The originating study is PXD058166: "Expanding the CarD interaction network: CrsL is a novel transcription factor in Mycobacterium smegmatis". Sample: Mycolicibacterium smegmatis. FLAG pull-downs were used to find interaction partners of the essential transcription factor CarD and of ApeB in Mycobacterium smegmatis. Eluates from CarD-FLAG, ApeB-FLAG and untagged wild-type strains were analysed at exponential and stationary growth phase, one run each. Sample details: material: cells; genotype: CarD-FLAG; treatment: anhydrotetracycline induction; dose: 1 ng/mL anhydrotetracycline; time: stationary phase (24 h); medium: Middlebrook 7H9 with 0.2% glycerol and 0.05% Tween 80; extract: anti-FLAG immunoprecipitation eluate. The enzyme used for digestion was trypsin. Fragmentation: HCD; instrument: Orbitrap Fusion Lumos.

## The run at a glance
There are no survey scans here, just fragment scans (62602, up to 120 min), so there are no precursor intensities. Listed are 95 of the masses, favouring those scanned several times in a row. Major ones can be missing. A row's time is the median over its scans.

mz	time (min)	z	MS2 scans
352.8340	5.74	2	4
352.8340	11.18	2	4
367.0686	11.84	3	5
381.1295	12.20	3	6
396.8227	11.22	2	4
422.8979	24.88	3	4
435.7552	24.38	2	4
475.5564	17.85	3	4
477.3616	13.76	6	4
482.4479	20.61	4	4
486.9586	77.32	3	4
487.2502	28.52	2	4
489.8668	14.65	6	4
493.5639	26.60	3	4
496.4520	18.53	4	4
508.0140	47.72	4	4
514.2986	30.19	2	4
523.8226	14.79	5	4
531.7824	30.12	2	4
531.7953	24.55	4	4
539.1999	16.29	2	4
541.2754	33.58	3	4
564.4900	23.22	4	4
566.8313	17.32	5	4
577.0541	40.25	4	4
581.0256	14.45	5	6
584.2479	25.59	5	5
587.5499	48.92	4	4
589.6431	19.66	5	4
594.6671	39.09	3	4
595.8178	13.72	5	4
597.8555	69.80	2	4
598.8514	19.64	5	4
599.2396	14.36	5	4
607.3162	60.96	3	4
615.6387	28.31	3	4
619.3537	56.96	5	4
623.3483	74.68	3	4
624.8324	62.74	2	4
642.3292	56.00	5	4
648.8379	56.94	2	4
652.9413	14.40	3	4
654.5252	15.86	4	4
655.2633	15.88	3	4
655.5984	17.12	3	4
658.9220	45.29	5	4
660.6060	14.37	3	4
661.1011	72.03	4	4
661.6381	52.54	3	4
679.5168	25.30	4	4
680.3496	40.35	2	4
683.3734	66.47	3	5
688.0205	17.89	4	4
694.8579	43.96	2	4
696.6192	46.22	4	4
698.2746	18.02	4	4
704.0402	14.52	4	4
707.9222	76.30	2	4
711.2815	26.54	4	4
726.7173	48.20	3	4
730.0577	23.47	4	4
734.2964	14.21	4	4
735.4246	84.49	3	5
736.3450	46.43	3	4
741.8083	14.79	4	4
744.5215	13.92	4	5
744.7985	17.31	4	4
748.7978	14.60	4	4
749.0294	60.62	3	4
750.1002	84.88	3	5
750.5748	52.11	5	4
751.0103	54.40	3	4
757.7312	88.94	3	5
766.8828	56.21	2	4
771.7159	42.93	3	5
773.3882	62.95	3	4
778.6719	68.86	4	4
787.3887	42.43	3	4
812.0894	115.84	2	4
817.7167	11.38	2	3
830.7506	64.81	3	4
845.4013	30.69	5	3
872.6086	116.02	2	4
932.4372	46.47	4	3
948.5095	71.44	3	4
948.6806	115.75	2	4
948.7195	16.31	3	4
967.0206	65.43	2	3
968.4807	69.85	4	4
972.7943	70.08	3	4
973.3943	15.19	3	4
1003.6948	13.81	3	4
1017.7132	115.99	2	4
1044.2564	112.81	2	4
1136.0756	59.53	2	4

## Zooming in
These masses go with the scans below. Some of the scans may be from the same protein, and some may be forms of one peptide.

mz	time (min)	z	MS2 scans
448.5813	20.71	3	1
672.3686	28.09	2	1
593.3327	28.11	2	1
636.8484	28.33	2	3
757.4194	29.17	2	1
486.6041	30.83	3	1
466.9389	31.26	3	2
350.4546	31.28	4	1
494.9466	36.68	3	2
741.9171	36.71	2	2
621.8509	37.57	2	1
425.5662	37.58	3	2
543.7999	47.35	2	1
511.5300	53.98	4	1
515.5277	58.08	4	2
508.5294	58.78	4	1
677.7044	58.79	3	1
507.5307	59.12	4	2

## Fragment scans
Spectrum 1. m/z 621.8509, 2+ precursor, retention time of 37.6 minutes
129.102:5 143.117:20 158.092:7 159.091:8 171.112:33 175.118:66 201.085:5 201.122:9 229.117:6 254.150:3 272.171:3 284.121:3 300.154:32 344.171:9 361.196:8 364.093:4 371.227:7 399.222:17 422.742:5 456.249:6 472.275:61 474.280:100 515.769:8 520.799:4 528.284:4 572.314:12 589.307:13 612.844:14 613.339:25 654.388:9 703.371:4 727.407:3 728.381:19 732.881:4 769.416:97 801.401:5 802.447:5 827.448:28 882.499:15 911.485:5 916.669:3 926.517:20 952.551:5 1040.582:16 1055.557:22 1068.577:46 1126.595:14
Assignment: VAEVVRDLWR
Confidence in the match: 0.99
Other candidates: none close
Assignments:
m/z 143.117: a2
m/z 158.092: y1-NH3
m/z 159.091: imm. W
m/z 171.112: b2
m/z 175.118: y1
m/z 201.085: int(AE)
m/z 201.122: int(EV-CO)
m/z 229.117: int(EV)
m/z 300.154: b3
m/z 344.171: y2-NH3
m/z 361.196: y2
m/z 371.227: a4
m/z 399.222: b4
m/z 422.742: y6++
m/z 472.275: y7++
m/z 474.280: y3
m/z 528.284: y8-NH3++
m/z 572.314: y9++
m/z 589.307: y4
m/z 612.844: p-H2O++
m/z 613.339: p-NH3++
m/z 654.388: b6
m/z 728.381: y5-NH3
m/z 769.416: b7
m/z 827.448: y6-NH3
m/z 882.499: b8
m/z 926.517: y7-NH3
m/z 1040.582: a9
m/z 1055.557: y8-NH3
m/z 1068.577: b9
m/z 1126.595: y9-NH3

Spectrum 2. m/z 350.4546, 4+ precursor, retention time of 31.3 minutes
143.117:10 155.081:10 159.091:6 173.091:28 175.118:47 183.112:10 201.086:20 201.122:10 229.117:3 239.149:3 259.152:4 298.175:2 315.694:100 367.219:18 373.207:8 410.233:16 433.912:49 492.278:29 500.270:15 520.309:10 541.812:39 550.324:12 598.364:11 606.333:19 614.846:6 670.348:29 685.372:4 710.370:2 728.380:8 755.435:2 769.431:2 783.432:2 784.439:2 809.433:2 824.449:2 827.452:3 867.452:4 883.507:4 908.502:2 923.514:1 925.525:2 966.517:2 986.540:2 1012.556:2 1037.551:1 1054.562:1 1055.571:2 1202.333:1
Assignment: VAEVVRDLWRR
Confidence in the match: 0.99
Other candidates: none close
Assignments:
m/z 143.117: a2
m/z 159.091: imm. W
m/z 173.091: int(AE-CO)
m/z 175.118: y1
m/z 201.086: int(AE)
m/z 201.122: int(EV-CO)
m/z 229.117: int(EV)
m/z 259.152: y3++
m/z 315.694: y4++
m/z 367.219: y8+++
m/z 373.207: y5++
m/z 410.233: y9+++
m/z 433.912: y10+++
m/z 492.278: y7-NH3++
m/z 500.270: y3-NH3
m/z 541.812: y8-NH3++
m/z 550.324: y8++
m/z 606.333: y9-NH3++
m/z 614.846: y9++
m/z 728.380: y5-NH3

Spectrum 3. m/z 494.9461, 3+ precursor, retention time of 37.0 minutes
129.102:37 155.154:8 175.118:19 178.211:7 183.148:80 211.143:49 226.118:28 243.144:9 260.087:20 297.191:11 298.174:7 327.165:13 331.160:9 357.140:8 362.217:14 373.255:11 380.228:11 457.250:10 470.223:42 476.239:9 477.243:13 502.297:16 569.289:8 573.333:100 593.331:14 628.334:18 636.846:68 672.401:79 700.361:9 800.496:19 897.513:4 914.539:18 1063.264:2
Assignment: (+26)-LASGDVNKVAEVVR
Confidence in the match: 0.85
Other candidates: none close
Assignments:
m/z 175.118: y1
m/z 183.148: a2
m/z 211.143: b2
m/z 243.144: int(NK)
m/z 260.087: int(SGD)
m/z 298.174: b3
m/z 373.255: y3
m/z 470.223: b5
m/z 502.297: y4
m/z 569.289: b6
m/z 573.333: y5
m/z 593.331: y11++
m/z 628.334: y12-NH3++
m/z 636.846: y12++
m/z 672.401: y6
m/z 800.496: y7
m/z 897.513: y8-NH3
m/z 914.539: y8

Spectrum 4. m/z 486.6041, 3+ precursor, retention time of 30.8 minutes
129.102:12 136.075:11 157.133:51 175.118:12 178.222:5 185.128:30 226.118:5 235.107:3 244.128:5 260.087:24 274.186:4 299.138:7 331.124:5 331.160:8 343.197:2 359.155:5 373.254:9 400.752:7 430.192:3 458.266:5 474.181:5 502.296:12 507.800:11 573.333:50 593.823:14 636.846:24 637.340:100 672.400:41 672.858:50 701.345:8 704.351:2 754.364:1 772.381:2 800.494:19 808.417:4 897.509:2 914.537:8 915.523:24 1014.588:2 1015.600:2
Compared with scan 3, this peptide measures about 25.03 Da lighter. The peaks in common include scan 3's y1, y3, y4, y5, y6 and y7.
Assignment: LASGDVN(deam)KVAEVVR
Confidence in the match: 0.99
Other candidates: none close
Assignments:
m/z 157.133: a2
m/z 175.118: y1
m/z 185.128: b2
m/z 244.128: int(N(deam)K)
m/z 260.087: int(SGD)
m/z 274.186: y2
m/z 331.124: int(ASGD)
m/z 343.197: int(VN(deam)K)
m/z 359.155: int(SGDV)
m/z 373.254: y3
m/z 400.752: y7++
m/z 458.266: y8++
m/z 502.296: y4
m/z 507.800: y9++
m/z 573.333: y5
m/z 593.823: y11++
m/z 637.340: y12++
m/z 672.400: y6
m/z 672.858: y13++
m/z 800.494: y7
m/z 897.509: y8-H2O
m/z 915.523: y8
m/z 1014.588: y9
m/z 1015.600: y9 iso1

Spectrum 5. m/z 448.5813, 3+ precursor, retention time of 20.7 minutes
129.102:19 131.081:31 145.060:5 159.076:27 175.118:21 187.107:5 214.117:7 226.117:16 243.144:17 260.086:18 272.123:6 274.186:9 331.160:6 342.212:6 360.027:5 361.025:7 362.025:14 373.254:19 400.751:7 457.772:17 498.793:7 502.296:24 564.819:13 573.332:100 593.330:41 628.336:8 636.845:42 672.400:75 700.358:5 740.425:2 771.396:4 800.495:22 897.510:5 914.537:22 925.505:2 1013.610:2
Relative to scan 4, the neutral mass is about 114.07 Da lighter. Recurring here: that scan's y1, y2, y3, y4, y5, y6, y7 and y7++.
Assignment: ASGDVNKVAEVVR
Confidence in the match: 0.99
Other candidates: none close
Assignments:
m/z 131.081: a2
m/z 145.060: int(SG)
m/z 159.076: b2
m/z 175.118: y1
m/z 214.117: int(VN)
m/z 243.144: int(NK)
m/z 260.086: int(SGD)
m/z 272.123: int(GDV)
m/z 274.186: y2
m/z 342.212: int(VNK)
m/z 373.254: y3
m/z 400.751: y7++
m/z 457.772: y8++
m/z 498.793: y9-NH3++
m/z 502.296: y4
m/z 564.819: y10++
m/z 573.332: y5
m/z 593.330: y11++
m/z 628.336: y12-NH3++
m/z 636.845: y12++
m/z 672.400: y6
m/z 771.396: b8
m/z 800.495: y7
m/z 897.510: y8-NH3
m/z 914.537: y8
m/z 1013.610: y9

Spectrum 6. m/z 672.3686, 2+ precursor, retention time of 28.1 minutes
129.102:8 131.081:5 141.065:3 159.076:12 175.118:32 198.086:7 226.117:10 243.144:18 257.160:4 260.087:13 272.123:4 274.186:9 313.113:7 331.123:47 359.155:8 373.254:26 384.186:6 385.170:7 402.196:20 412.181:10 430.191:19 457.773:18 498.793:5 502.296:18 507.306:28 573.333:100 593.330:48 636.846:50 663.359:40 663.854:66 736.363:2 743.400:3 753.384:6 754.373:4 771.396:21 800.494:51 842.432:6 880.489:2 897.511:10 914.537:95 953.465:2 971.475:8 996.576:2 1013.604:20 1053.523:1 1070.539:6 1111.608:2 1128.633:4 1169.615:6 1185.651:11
Same neutral mass as scan 5, at another charge, but 7 min later. The peaks in common include that scan's y4, y5, y7, y8, y8++, y9, y11++ and y12++.
Assignment: ASGDVNKVAEVVR
Confidence in the match: 0.99
Other candidates: none close
Assignments:
m/z 131.081: a2
m/z 141.065: b2-H2O
m/z 159.076: b2
m/z 175.118: y1
m/z 198.086: b3-H2O
m/z 243.144: int(NK)
m/z 257.160: y2-NH3
m/z 260.087: int(SGD)
m/z 272.123: int(GDV)
m/z 274.186: y2
m/z 313.113: b4-H2O
m/z 331.123: b4
m/z 359.155: int(SGDV)
m/z 373.254: y3
m/z 402.196: a5
m/z 412.181: b5-H2O
m/z 430.191: b5
m/z 457.773: y8++
m/z 498.793: y9-NH3++
m/z 502.296: y4
m/z 507.306: y9++
m/z 573.333: y5
m/z 593.330: y11++
m/z 636.846: y12++
m/z 663.359: p-H2O++
m/z 663.854: p-NH3++
m/z 743.400: a8
m/z 753.384: b8-H2O
m/z 754.373: b8-NH3
m/z 771.396: b8
m/z 800.494: y7
m/z 842.432: b9
m/z 897.511: y8-NH3
m/z 914.537: y8
m/z 953.465: b10-H2O
m/z 971.475: b10
m/z 996.576: y9-NH3
m/z 1013.604: y9
m/z 1053.523: b11-NH3
m/z 1070.539: b11
m/z 1111.608: y10-NH3
m/z 1128.633: y10
m/z 1169.615: b12
m/z 1185.651: y11

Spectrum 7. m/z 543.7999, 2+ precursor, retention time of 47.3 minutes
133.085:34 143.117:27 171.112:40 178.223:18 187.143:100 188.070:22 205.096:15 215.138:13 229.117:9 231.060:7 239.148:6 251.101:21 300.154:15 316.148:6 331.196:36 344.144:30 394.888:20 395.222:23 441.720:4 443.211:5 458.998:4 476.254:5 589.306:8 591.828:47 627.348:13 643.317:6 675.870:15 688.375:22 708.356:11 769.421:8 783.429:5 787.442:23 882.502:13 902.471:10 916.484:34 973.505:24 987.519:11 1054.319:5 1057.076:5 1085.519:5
Relative to scan 1, the neutral mass is about 156.10 Da lighter. The peaks in common include scan 1's b2, b3, b7 and b8. Shifted by that mass: scan 1's y2 to 205.096 (y1 here).
Assignment: VAEVVRDLW
Confidence in the match: 0.99
Other candidates: none close
Assignments:
m/z 143.117: a2
m/z 171.112: b2
m/z 205.096: y1
m/z 300.154: b3
m/z 589.306: y4
m/z 688.375: y5
m/z 769.421: b7
m/z 787.442: y6
m/z 882.502: b8
m/z 916.484: y7
m/z 987.519: y8

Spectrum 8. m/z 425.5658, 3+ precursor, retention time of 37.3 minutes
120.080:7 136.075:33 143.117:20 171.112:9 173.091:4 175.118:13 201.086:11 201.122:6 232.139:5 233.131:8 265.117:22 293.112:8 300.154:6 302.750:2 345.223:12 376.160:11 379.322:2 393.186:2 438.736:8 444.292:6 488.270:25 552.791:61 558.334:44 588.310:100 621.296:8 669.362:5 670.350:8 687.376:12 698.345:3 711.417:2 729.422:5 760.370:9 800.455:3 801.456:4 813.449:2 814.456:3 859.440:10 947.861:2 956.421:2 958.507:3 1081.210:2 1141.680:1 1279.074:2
Against scan 1, the neutral mass is about 31.99 Da heavier. The peaks in common include scan 1's b2, b3 and y1. Shifted by that mass, divided by the ion's charge: that scan's y2 to 393.186, y4 to 621.296, y6++ to 438.736, y7++ to 488.270, y9++ to 588.310.
Assignment: VAEVVRDLW(diox)R
Confidence in the match: 0.90
Other candidates: none close
Assignments:
m/z 143.117: a2
m/z 171.112: b2
m/z 173.091: int(AE-CO)
m/z 175.118: y1
m/z 201.086: int(AE)
m/z 300.154: b3
m/z 376.160: y2-NH3
m/z 393.186: y2
m/z 438.736: y6++
m/z 488.270: y7++
m/z 552.791: y8++
m/z 588.310: y9++
m/z 621.296: y4
m/z 760.370: y5-NH3
m/z 859.440: y6-NH3
m/z 958.507: y7-NH3

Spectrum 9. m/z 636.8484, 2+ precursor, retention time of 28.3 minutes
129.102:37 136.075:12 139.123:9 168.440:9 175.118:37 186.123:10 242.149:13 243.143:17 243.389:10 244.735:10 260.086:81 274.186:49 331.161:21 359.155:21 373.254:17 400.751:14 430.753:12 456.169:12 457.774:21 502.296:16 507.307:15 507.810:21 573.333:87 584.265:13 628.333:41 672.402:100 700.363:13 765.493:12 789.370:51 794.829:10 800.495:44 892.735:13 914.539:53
Compared with scan 5, this peptide measures about 71.04 Da lighter. The peaks in common include scan 5's y3, y4, y5, y6, y7, y7++, y8 and y8++. Shifted by that mass: scan 5's b8 to 700.363 (b7 here).
Assignment: SGDVNKVAEVVR
Confidence in the match: 0.99
Other candidates: none close
Assignments:
m/z 175.118: y1
m/z 243.143: int(NK)
m/z 260.086: b3
m/z 274.186: y2
m/z 331.161: a4
m/z 359.155: b4
m/z 373.254: y3
m/z 400.751: y7++
m/z 456.169: b5-NH3
m/z 457.774: y8++
m/z 502.296: y4
m/z 507.307: y9++
m/z 573.333: y5
m/z 584.265: b6-NH3
m/z 628.333: p-NH3++
m/z 672.402: y6
m/z 700.363: b7
m/z 800.495: y7
m/z 914.539: y8

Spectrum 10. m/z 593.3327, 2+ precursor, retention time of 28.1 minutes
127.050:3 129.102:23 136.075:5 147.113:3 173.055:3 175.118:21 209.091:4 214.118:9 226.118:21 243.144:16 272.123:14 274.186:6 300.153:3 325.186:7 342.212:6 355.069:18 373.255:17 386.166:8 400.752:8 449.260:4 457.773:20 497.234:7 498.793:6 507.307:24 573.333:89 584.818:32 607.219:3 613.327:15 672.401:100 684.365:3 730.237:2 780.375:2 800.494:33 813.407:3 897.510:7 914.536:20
Compared with scan 9, the neutral mass is about 87.03 Da lighter. The peaks in common include that scan's y3, y5, y6, y7, y7++, y8, y8++ and y9++. Shifted by that mass: that scan's b3 to 173.055 (b2 here), b4 to 272.123 (b3 here), b7 to 613.327 (b6 here).
Assignment: GDVNKVAEVVR
Confidence in the match: 0.99
Other candidates: none close
Assignments:
m/z 173.055: b2
m/z 175.118: y1
m/z 214.118: int(VN)
m/z 243.144: int(NK)
m/z 272.123: b3
m/z 274.186: y2
m/z 300.153: int(VAE)
m/z 342.212: int(VNK)
m/z 373.255: y3
m/z 386.166: b4
m/z 400.752: y7++
m/z 449.260: y8-NH3++
m/z 457.773: y8++
m/z 497.234: b5-NH3
m/z 498.793: y9-NH3++
m/z 507.307: y9++
m/z 573.333: y5
m/z 584.818: p-NH3++
m/z 613.327: b6
m/z 672.401: y6
m/z 684.365: b7
m/z 800.494: y7
m/z 813.407: b8
m/z 897.510: y8-NH3
m/z 914.536: y8

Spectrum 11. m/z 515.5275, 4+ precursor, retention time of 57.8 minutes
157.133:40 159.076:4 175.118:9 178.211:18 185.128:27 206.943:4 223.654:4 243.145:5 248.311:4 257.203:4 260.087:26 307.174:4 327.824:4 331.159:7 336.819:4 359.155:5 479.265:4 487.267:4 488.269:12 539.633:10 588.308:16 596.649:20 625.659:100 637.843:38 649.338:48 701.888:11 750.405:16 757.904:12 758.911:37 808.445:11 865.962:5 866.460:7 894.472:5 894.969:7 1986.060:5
Against scan 8, this peptide measures about 784.41 Da heavier. Recurring here: that scan's y1, y7++ and y9++.
Assignment: LASGDVNKVAEVVRDLW(diox)R
Confidence in the match: 0.80
Other candidates: none close
Assignments:
m/z 157.133: a2
m/z 159.076: int(AS)
m/z 175.118: y1
m/z 185.128: b2
m/z 243.145: int(NK)
m/z 260.087: int(SGD)
m/z 359.155: int(SGDV)
m/z 479.265: y7-H2O++
m/z 488.269: y7++
m/z 588.308: y9++
m/z 596.649: y15+++
m/z 625.659: y16+++
m/z 637.843: y10++
m/z 649.338: y17+++
m/z 701.888: y11++
m/z 750.405: y12-NH3++
m/z 758.911: y12++
m/z 808.445: y13++
m/z 865.962: y14++
m/z 866.460: y14++ iso1
m/z 894.472: y15++
m/z 894.969: y15++ iso1

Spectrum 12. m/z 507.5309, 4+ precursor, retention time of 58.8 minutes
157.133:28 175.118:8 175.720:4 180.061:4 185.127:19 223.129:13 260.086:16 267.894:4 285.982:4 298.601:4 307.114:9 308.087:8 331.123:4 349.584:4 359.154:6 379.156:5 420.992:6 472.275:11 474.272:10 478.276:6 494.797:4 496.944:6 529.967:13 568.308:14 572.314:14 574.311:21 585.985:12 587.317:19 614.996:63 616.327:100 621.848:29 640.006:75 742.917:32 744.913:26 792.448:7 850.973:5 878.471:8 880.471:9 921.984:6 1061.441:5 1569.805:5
Compared with scan 1, this peptide measures about 784.41 Da heavier. Shared peaks include scan 1's y1, y7++ and y9++.
Assignment: LASGDVNKVAEVVRDLWR
Confidence in the match: 0.90
Other candidates: none close
Assignments:
m/z 157.133: a2
m/z 175.118: y1
m/z 185.127: b2
m/z 260.086: int(SGD)
m/z 331.123: int(ASGD)
m/z 359.154: int(SGDV)
m/z 472.275: y7++
m/z 572.314: y9++
m/z 585.985: y15+++
m/z 614.996: y16+++
m/z 621.848: y10++
m/z 742.917: y12++
m/z 792.448: y13++
m/z 878.471: y15++
m/z 921.984: y16++

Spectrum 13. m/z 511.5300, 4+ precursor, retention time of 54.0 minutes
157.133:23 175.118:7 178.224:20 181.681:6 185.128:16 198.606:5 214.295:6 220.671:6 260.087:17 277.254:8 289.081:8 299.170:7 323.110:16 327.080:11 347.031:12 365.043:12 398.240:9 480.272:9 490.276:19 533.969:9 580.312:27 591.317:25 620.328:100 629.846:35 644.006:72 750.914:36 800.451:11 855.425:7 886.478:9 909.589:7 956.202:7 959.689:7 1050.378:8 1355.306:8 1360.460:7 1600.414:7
Against scan 12, this peptide measures about 16.00 Da heavier. Recurring here: that scan's b2 and y1. Shifted by that mass, divided by the ion's charge: scan 12's y7++ to 480.272, y9++ to 580.312, y10++ to 629.846, y12++ to 750.914, y13++ to 800.451.
Assignment: LASGDVNKVAEVVRDLW(ox)R
Confidence in the match: 0.70
Other candidates: none close
Assignments:
m/z 157.133: a2
m/z 175.118: y1
m/z 185.128: b2
m/z 260.087: int(SGD)
m/z 480.272: y7++
m/z 490.276: y3
m/z 533.969: y13+++
m/z 580.312: y9++
m/z 591.317: y15+++
m/z 620.328: y16+++
m/z 629.846: y10++
m/z 644.006: y17+++
m/z 750.914: y12++
m/z 800.451: y13++
m/z 886.478: y15++

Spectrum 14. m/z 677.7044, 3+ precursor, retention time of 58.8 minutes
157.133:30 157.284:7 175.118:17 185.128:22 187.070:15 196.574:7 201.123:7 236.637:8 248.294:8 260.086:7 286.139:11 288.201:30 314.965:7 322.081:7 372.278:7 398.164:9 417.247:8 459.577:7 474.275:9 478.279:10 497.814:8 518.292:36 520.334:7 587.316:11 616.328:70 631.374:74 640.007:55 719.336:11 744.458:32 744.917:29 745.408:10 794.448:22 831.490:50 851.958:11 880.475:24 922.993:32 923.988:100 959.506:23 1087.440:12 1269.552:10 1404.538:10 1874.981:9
Relative to scan 12, this peptide measures about 4.00 Da heavier. The peaks in common include that scan's b2 and y1. Shifted by that mass, divided by the ion's charge: that scan's y7++ to 474.275, y12++ to 744.917, y13++ to 794.448, y15++ to 880.475, y15+++ to 587.316.
Assignment: LASGDVNKVAEVVRDLW(kyn)R
Confidence in the match: 0.85
Other candidates: none close
Assignments:
m/z 157.133: a2
m/z 175.118: y1
m/z 185.128: b2
m/z 260.086: int(SGD)
m/z 474.275: y7++
m/z 478.279: y3
m/z 587.316: y15+++
m/z 616.328: y16+++
m/z 640.007: y17+++
m/z 744.917: y12++
m/z 794.448: y13++
m/z 851.958: y14++
m/z 880.475: y15++
m/z 923.988: y16++
m/z 959.506: y17++

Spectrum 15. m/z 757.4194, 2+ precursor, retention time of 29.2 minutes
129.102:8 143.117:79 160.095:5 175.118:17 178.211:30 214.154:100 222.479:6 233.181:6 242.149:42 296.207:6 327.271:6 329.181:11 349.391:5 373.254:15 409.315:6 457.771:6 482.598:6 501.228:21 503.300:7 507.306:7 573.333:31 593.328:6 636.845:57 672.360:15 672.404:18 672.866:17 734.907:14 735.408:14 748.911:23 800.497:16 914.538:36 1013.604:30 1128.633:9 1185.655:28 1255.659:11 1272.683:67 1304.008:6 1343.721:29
Compared with scan 3, this peptide measures about 31.01 Da heavier. Recurring here: scan 3's y1, y3, y5, y6, y7, y8, y11++ and y12++. Moved by the same mass: scan 3's b2 to 242.149, b3 to 329.181, b5 to 501.228.
Assignment: (cam)-LASGDVNKVAEVVR
Confidence in the match: 0.70
Other candidates: none close
Assignments:
m/z 143.117: a1
m/z 175.118: y1
m/z 214.154: a2
m/z 242.149: b2
m/z 329.181: b3
m/z 373.254: y3
m/z 457.771: y8++
m/z 501.228: b5
m/z 507.306: y9++
m/z 573.333: y5
m/z 593.328: y11++
m/z 636.845: y12++
m/z 672.360: y13++
m/z 672.404: y6
m/z 672.866: y13++ iso1
m/z 800.497: y7
m/z 914.538: y8
m/z 1013.604: y9
m/z 1128.633: y10
m/z 1185.655: y11
m/z 1255.659: y12-NH3
m/z 1272.683: y12
m/z 1343.721: y13

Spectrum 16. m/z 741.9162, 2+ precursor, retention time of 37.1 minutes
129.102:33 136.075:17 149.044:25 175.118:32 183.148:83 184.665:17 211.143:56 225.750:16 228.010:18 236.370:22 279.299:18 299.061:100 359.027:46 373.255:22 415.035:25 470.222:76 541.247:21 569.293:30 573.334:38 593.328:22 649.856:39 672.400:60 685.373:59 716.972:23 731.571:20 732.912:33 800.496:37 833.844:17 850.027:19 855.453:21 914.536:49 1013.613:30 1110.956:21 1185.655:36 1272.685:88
Same neutral mass as scan 3, in a different charge state and at about the same time. Shared peaks include scan 3's b6, y1, y3, y5, y6, y7, y8 and y11++.
Assignment: (+26)-LASGDVNKVAEVVR
Confidence in the match: 0.55
Other candidates: none close
Assignments:
m/z 175.118: y1
m/z 183.148: a2
m/z 211.143: b2
m/z 373.255: y3
m/z 470.222: b5
m/z 569.293: b6
m/z 573.334: y5
m/z 593.328: y11++
m/z 672.400: y6
m/z 732.912: p-H2O++
m/z 800.496: y7
m/z 914.536: y8
m/z 1013.613: y9
m/z 1185.655: y11
m/z 1272.685: y12

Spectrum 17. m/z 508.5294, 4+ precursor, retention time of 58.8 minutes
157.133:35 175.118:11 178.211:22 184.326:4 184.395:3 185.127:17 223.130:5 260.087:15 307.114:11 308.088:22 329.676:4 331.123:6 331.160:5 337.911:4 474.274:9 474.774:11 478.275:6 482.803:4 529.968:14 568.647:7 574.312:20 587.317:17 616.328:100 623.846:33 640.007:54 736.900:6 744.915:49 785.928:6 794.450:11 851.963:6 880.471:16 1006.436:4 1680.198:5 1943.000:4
The same neutral mass as scan 14, in a different charge state and at about the same time. Recurring here: that scan's y7++, y12++, y13++, y14++, y15++, y15+++, y16+++ and y17+++.
Assignment: LASGDVNKVAEVVRDLW(kyn)R
Confidence in the match: 0.85
Other candidates: none close
Assignments:
m/z 157.133: a2
m/z 175.118: y1
m/z 185.127: b2
m/z 260.087: int(SGD)
m/z 331.123: int(ASGD)
m/z 474.274: y7++
m/z 474.774: y7++ iso1
m/z 478.275: y3
m/z 529.968: y13+++
m/z 574.312: y9++
m/z 587.317: y15+++
m/z 616.328: y16+++
m/z 623.846: y10++
m/z 640.007: y17+++
m/z 744.915: y12++
m/z 785.928: y13-NH3++
m/z 794.450: y13++
m/z 851.963: y14++
m/z 880.471: y15++

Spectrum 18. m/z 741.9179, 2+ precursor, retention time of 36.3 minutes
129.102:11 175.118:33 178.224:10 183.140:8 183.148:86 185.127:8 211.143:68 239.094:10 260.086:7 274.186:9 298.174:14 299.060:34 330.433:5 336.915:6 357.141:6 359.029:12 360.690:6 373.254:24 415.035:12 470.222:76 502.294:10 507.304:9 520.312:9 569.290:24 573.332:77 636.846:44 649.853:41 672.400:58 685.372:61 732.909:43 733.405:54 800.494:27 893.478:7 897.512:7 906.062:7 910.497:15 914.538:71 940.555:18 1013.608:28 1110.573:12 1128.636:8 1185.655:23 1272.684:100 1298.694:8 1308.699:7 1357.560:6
The same neutral mass as scan 3, at another charge. Recurring here: scan 3's y1, y3, y4, y5, y6, y7, y8 and y12++.
Assignment: (+26)-LASGDVNKVAEVVR
Confidence in the match: 0.50
Other candidates: none close
Assignments:
m/z 175.118: y1
m/z 183.148: a2
m/z 211.143: b2
m/z 260.086: int(SGD)
m/z 274.186: y2
m/z 298.174: b3
m/z 373.254: y3
m/z 470.222: b5
m/z 502.294: y4
m/z 507.304: y9++
m/z 569.290: b6
m/z 573.332: y5
m/z 636.846: y12++
m/z 672.400: y6
m/z 732.909: p-H2O++
m/z 733.405: p-NH3++
m/z 800.494: y7
m/z 897.512: y8-NH3
m/z 910.497: b9
m/z 914.538: y8
m/z 1013.608: y9
m/z 1110.573: b11
m/z 1128.636: y10
m/z 1185.655: y11
m/z 1272.684: y12
m/z 1308.699: b13

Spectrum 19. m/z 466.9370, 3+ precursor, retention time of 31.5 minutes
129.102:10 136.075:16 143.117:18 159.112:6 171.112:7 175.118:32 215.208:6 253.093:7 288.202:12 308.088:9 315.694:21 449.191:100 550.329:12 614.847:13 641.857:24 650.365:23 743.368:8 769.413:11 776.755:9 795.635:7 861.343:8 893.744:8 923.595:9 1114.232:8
The same neutral mass as scan 2, at another charge and at about the same time. Recurring here: that scan's y1, y4++, y8++ and y9++.
Assignment: VAEVVRDLWRR
Confidence in the match: 0.99
Other candidates: none close
Assignments:
m/z 143.117: a2
m/z 171.112: b2
m/z 175.118: y1
m/z 315.694: y4++
m/z 550.329: y8++
m/z 614.847: y9++
m/z 641.857: y10-NH3++
m/z 650.365: y10++
m/z 769.413: b7

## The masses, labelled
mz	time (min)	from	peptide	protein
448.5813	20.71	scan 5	ASGDVNKVAEVVR	carD
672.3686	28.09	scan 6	ASGDVNKVAEVVR	carD
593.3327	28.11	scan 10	GDVNKVAEVVR	carD
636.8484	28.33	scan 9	SGDVNKVAEVVR	carD
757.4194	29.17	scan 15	(cam)-LASGDVNKVAEVVR (uncertain)	carD, if the peptide is right
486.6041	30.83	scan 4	LASGDVN(deam)KVAEVVR	carD
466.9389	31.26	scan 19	VAEVVRDLWRR	carD
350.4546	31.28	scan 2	VAEVVRDLWRR	carD
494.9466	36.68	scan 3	(+26)-LASGDVNKVAEVVR	carD
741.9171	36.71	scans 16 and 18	(+26)-LASGDVNKVAEVVR (uncertain)	carD, if the peptide is right
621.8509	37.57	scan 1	VAEVVRDLWR	carD
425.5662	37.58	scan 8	VAEVVRDLW(diox)R	carD
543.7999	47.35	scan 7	VAEVVRDLW	carD
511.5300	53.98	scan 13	LASGDVNKVAEVVRDLW(ox)R (uncertain)	carD, if the peptide is right
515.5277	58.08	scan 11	LASGDVNKVAEVVRDLW(diox)R (uncertain)	carD, if the peptide is right
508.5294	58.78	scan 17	LASGDVNKVAEVVRDLW(kyn)R	carD
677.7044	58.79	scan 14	LASGDVNKVAEVVRDLW(kyn)R	carD
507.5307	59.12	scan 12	LASGDVNKVAEVVRDLWR	carD

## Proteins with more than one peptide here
- Scans 1, 2, 3, 4, 5, 6, 7, 8, 9, 10, 12, 14, 17 and 19: 8 peptides of RNA polymerase-binding transcription factor CarD (carD, A0R561). These scans cover residues 96-114 of its 162 residues. Scans 11, 13, 15, 16 and 18 may belong here too.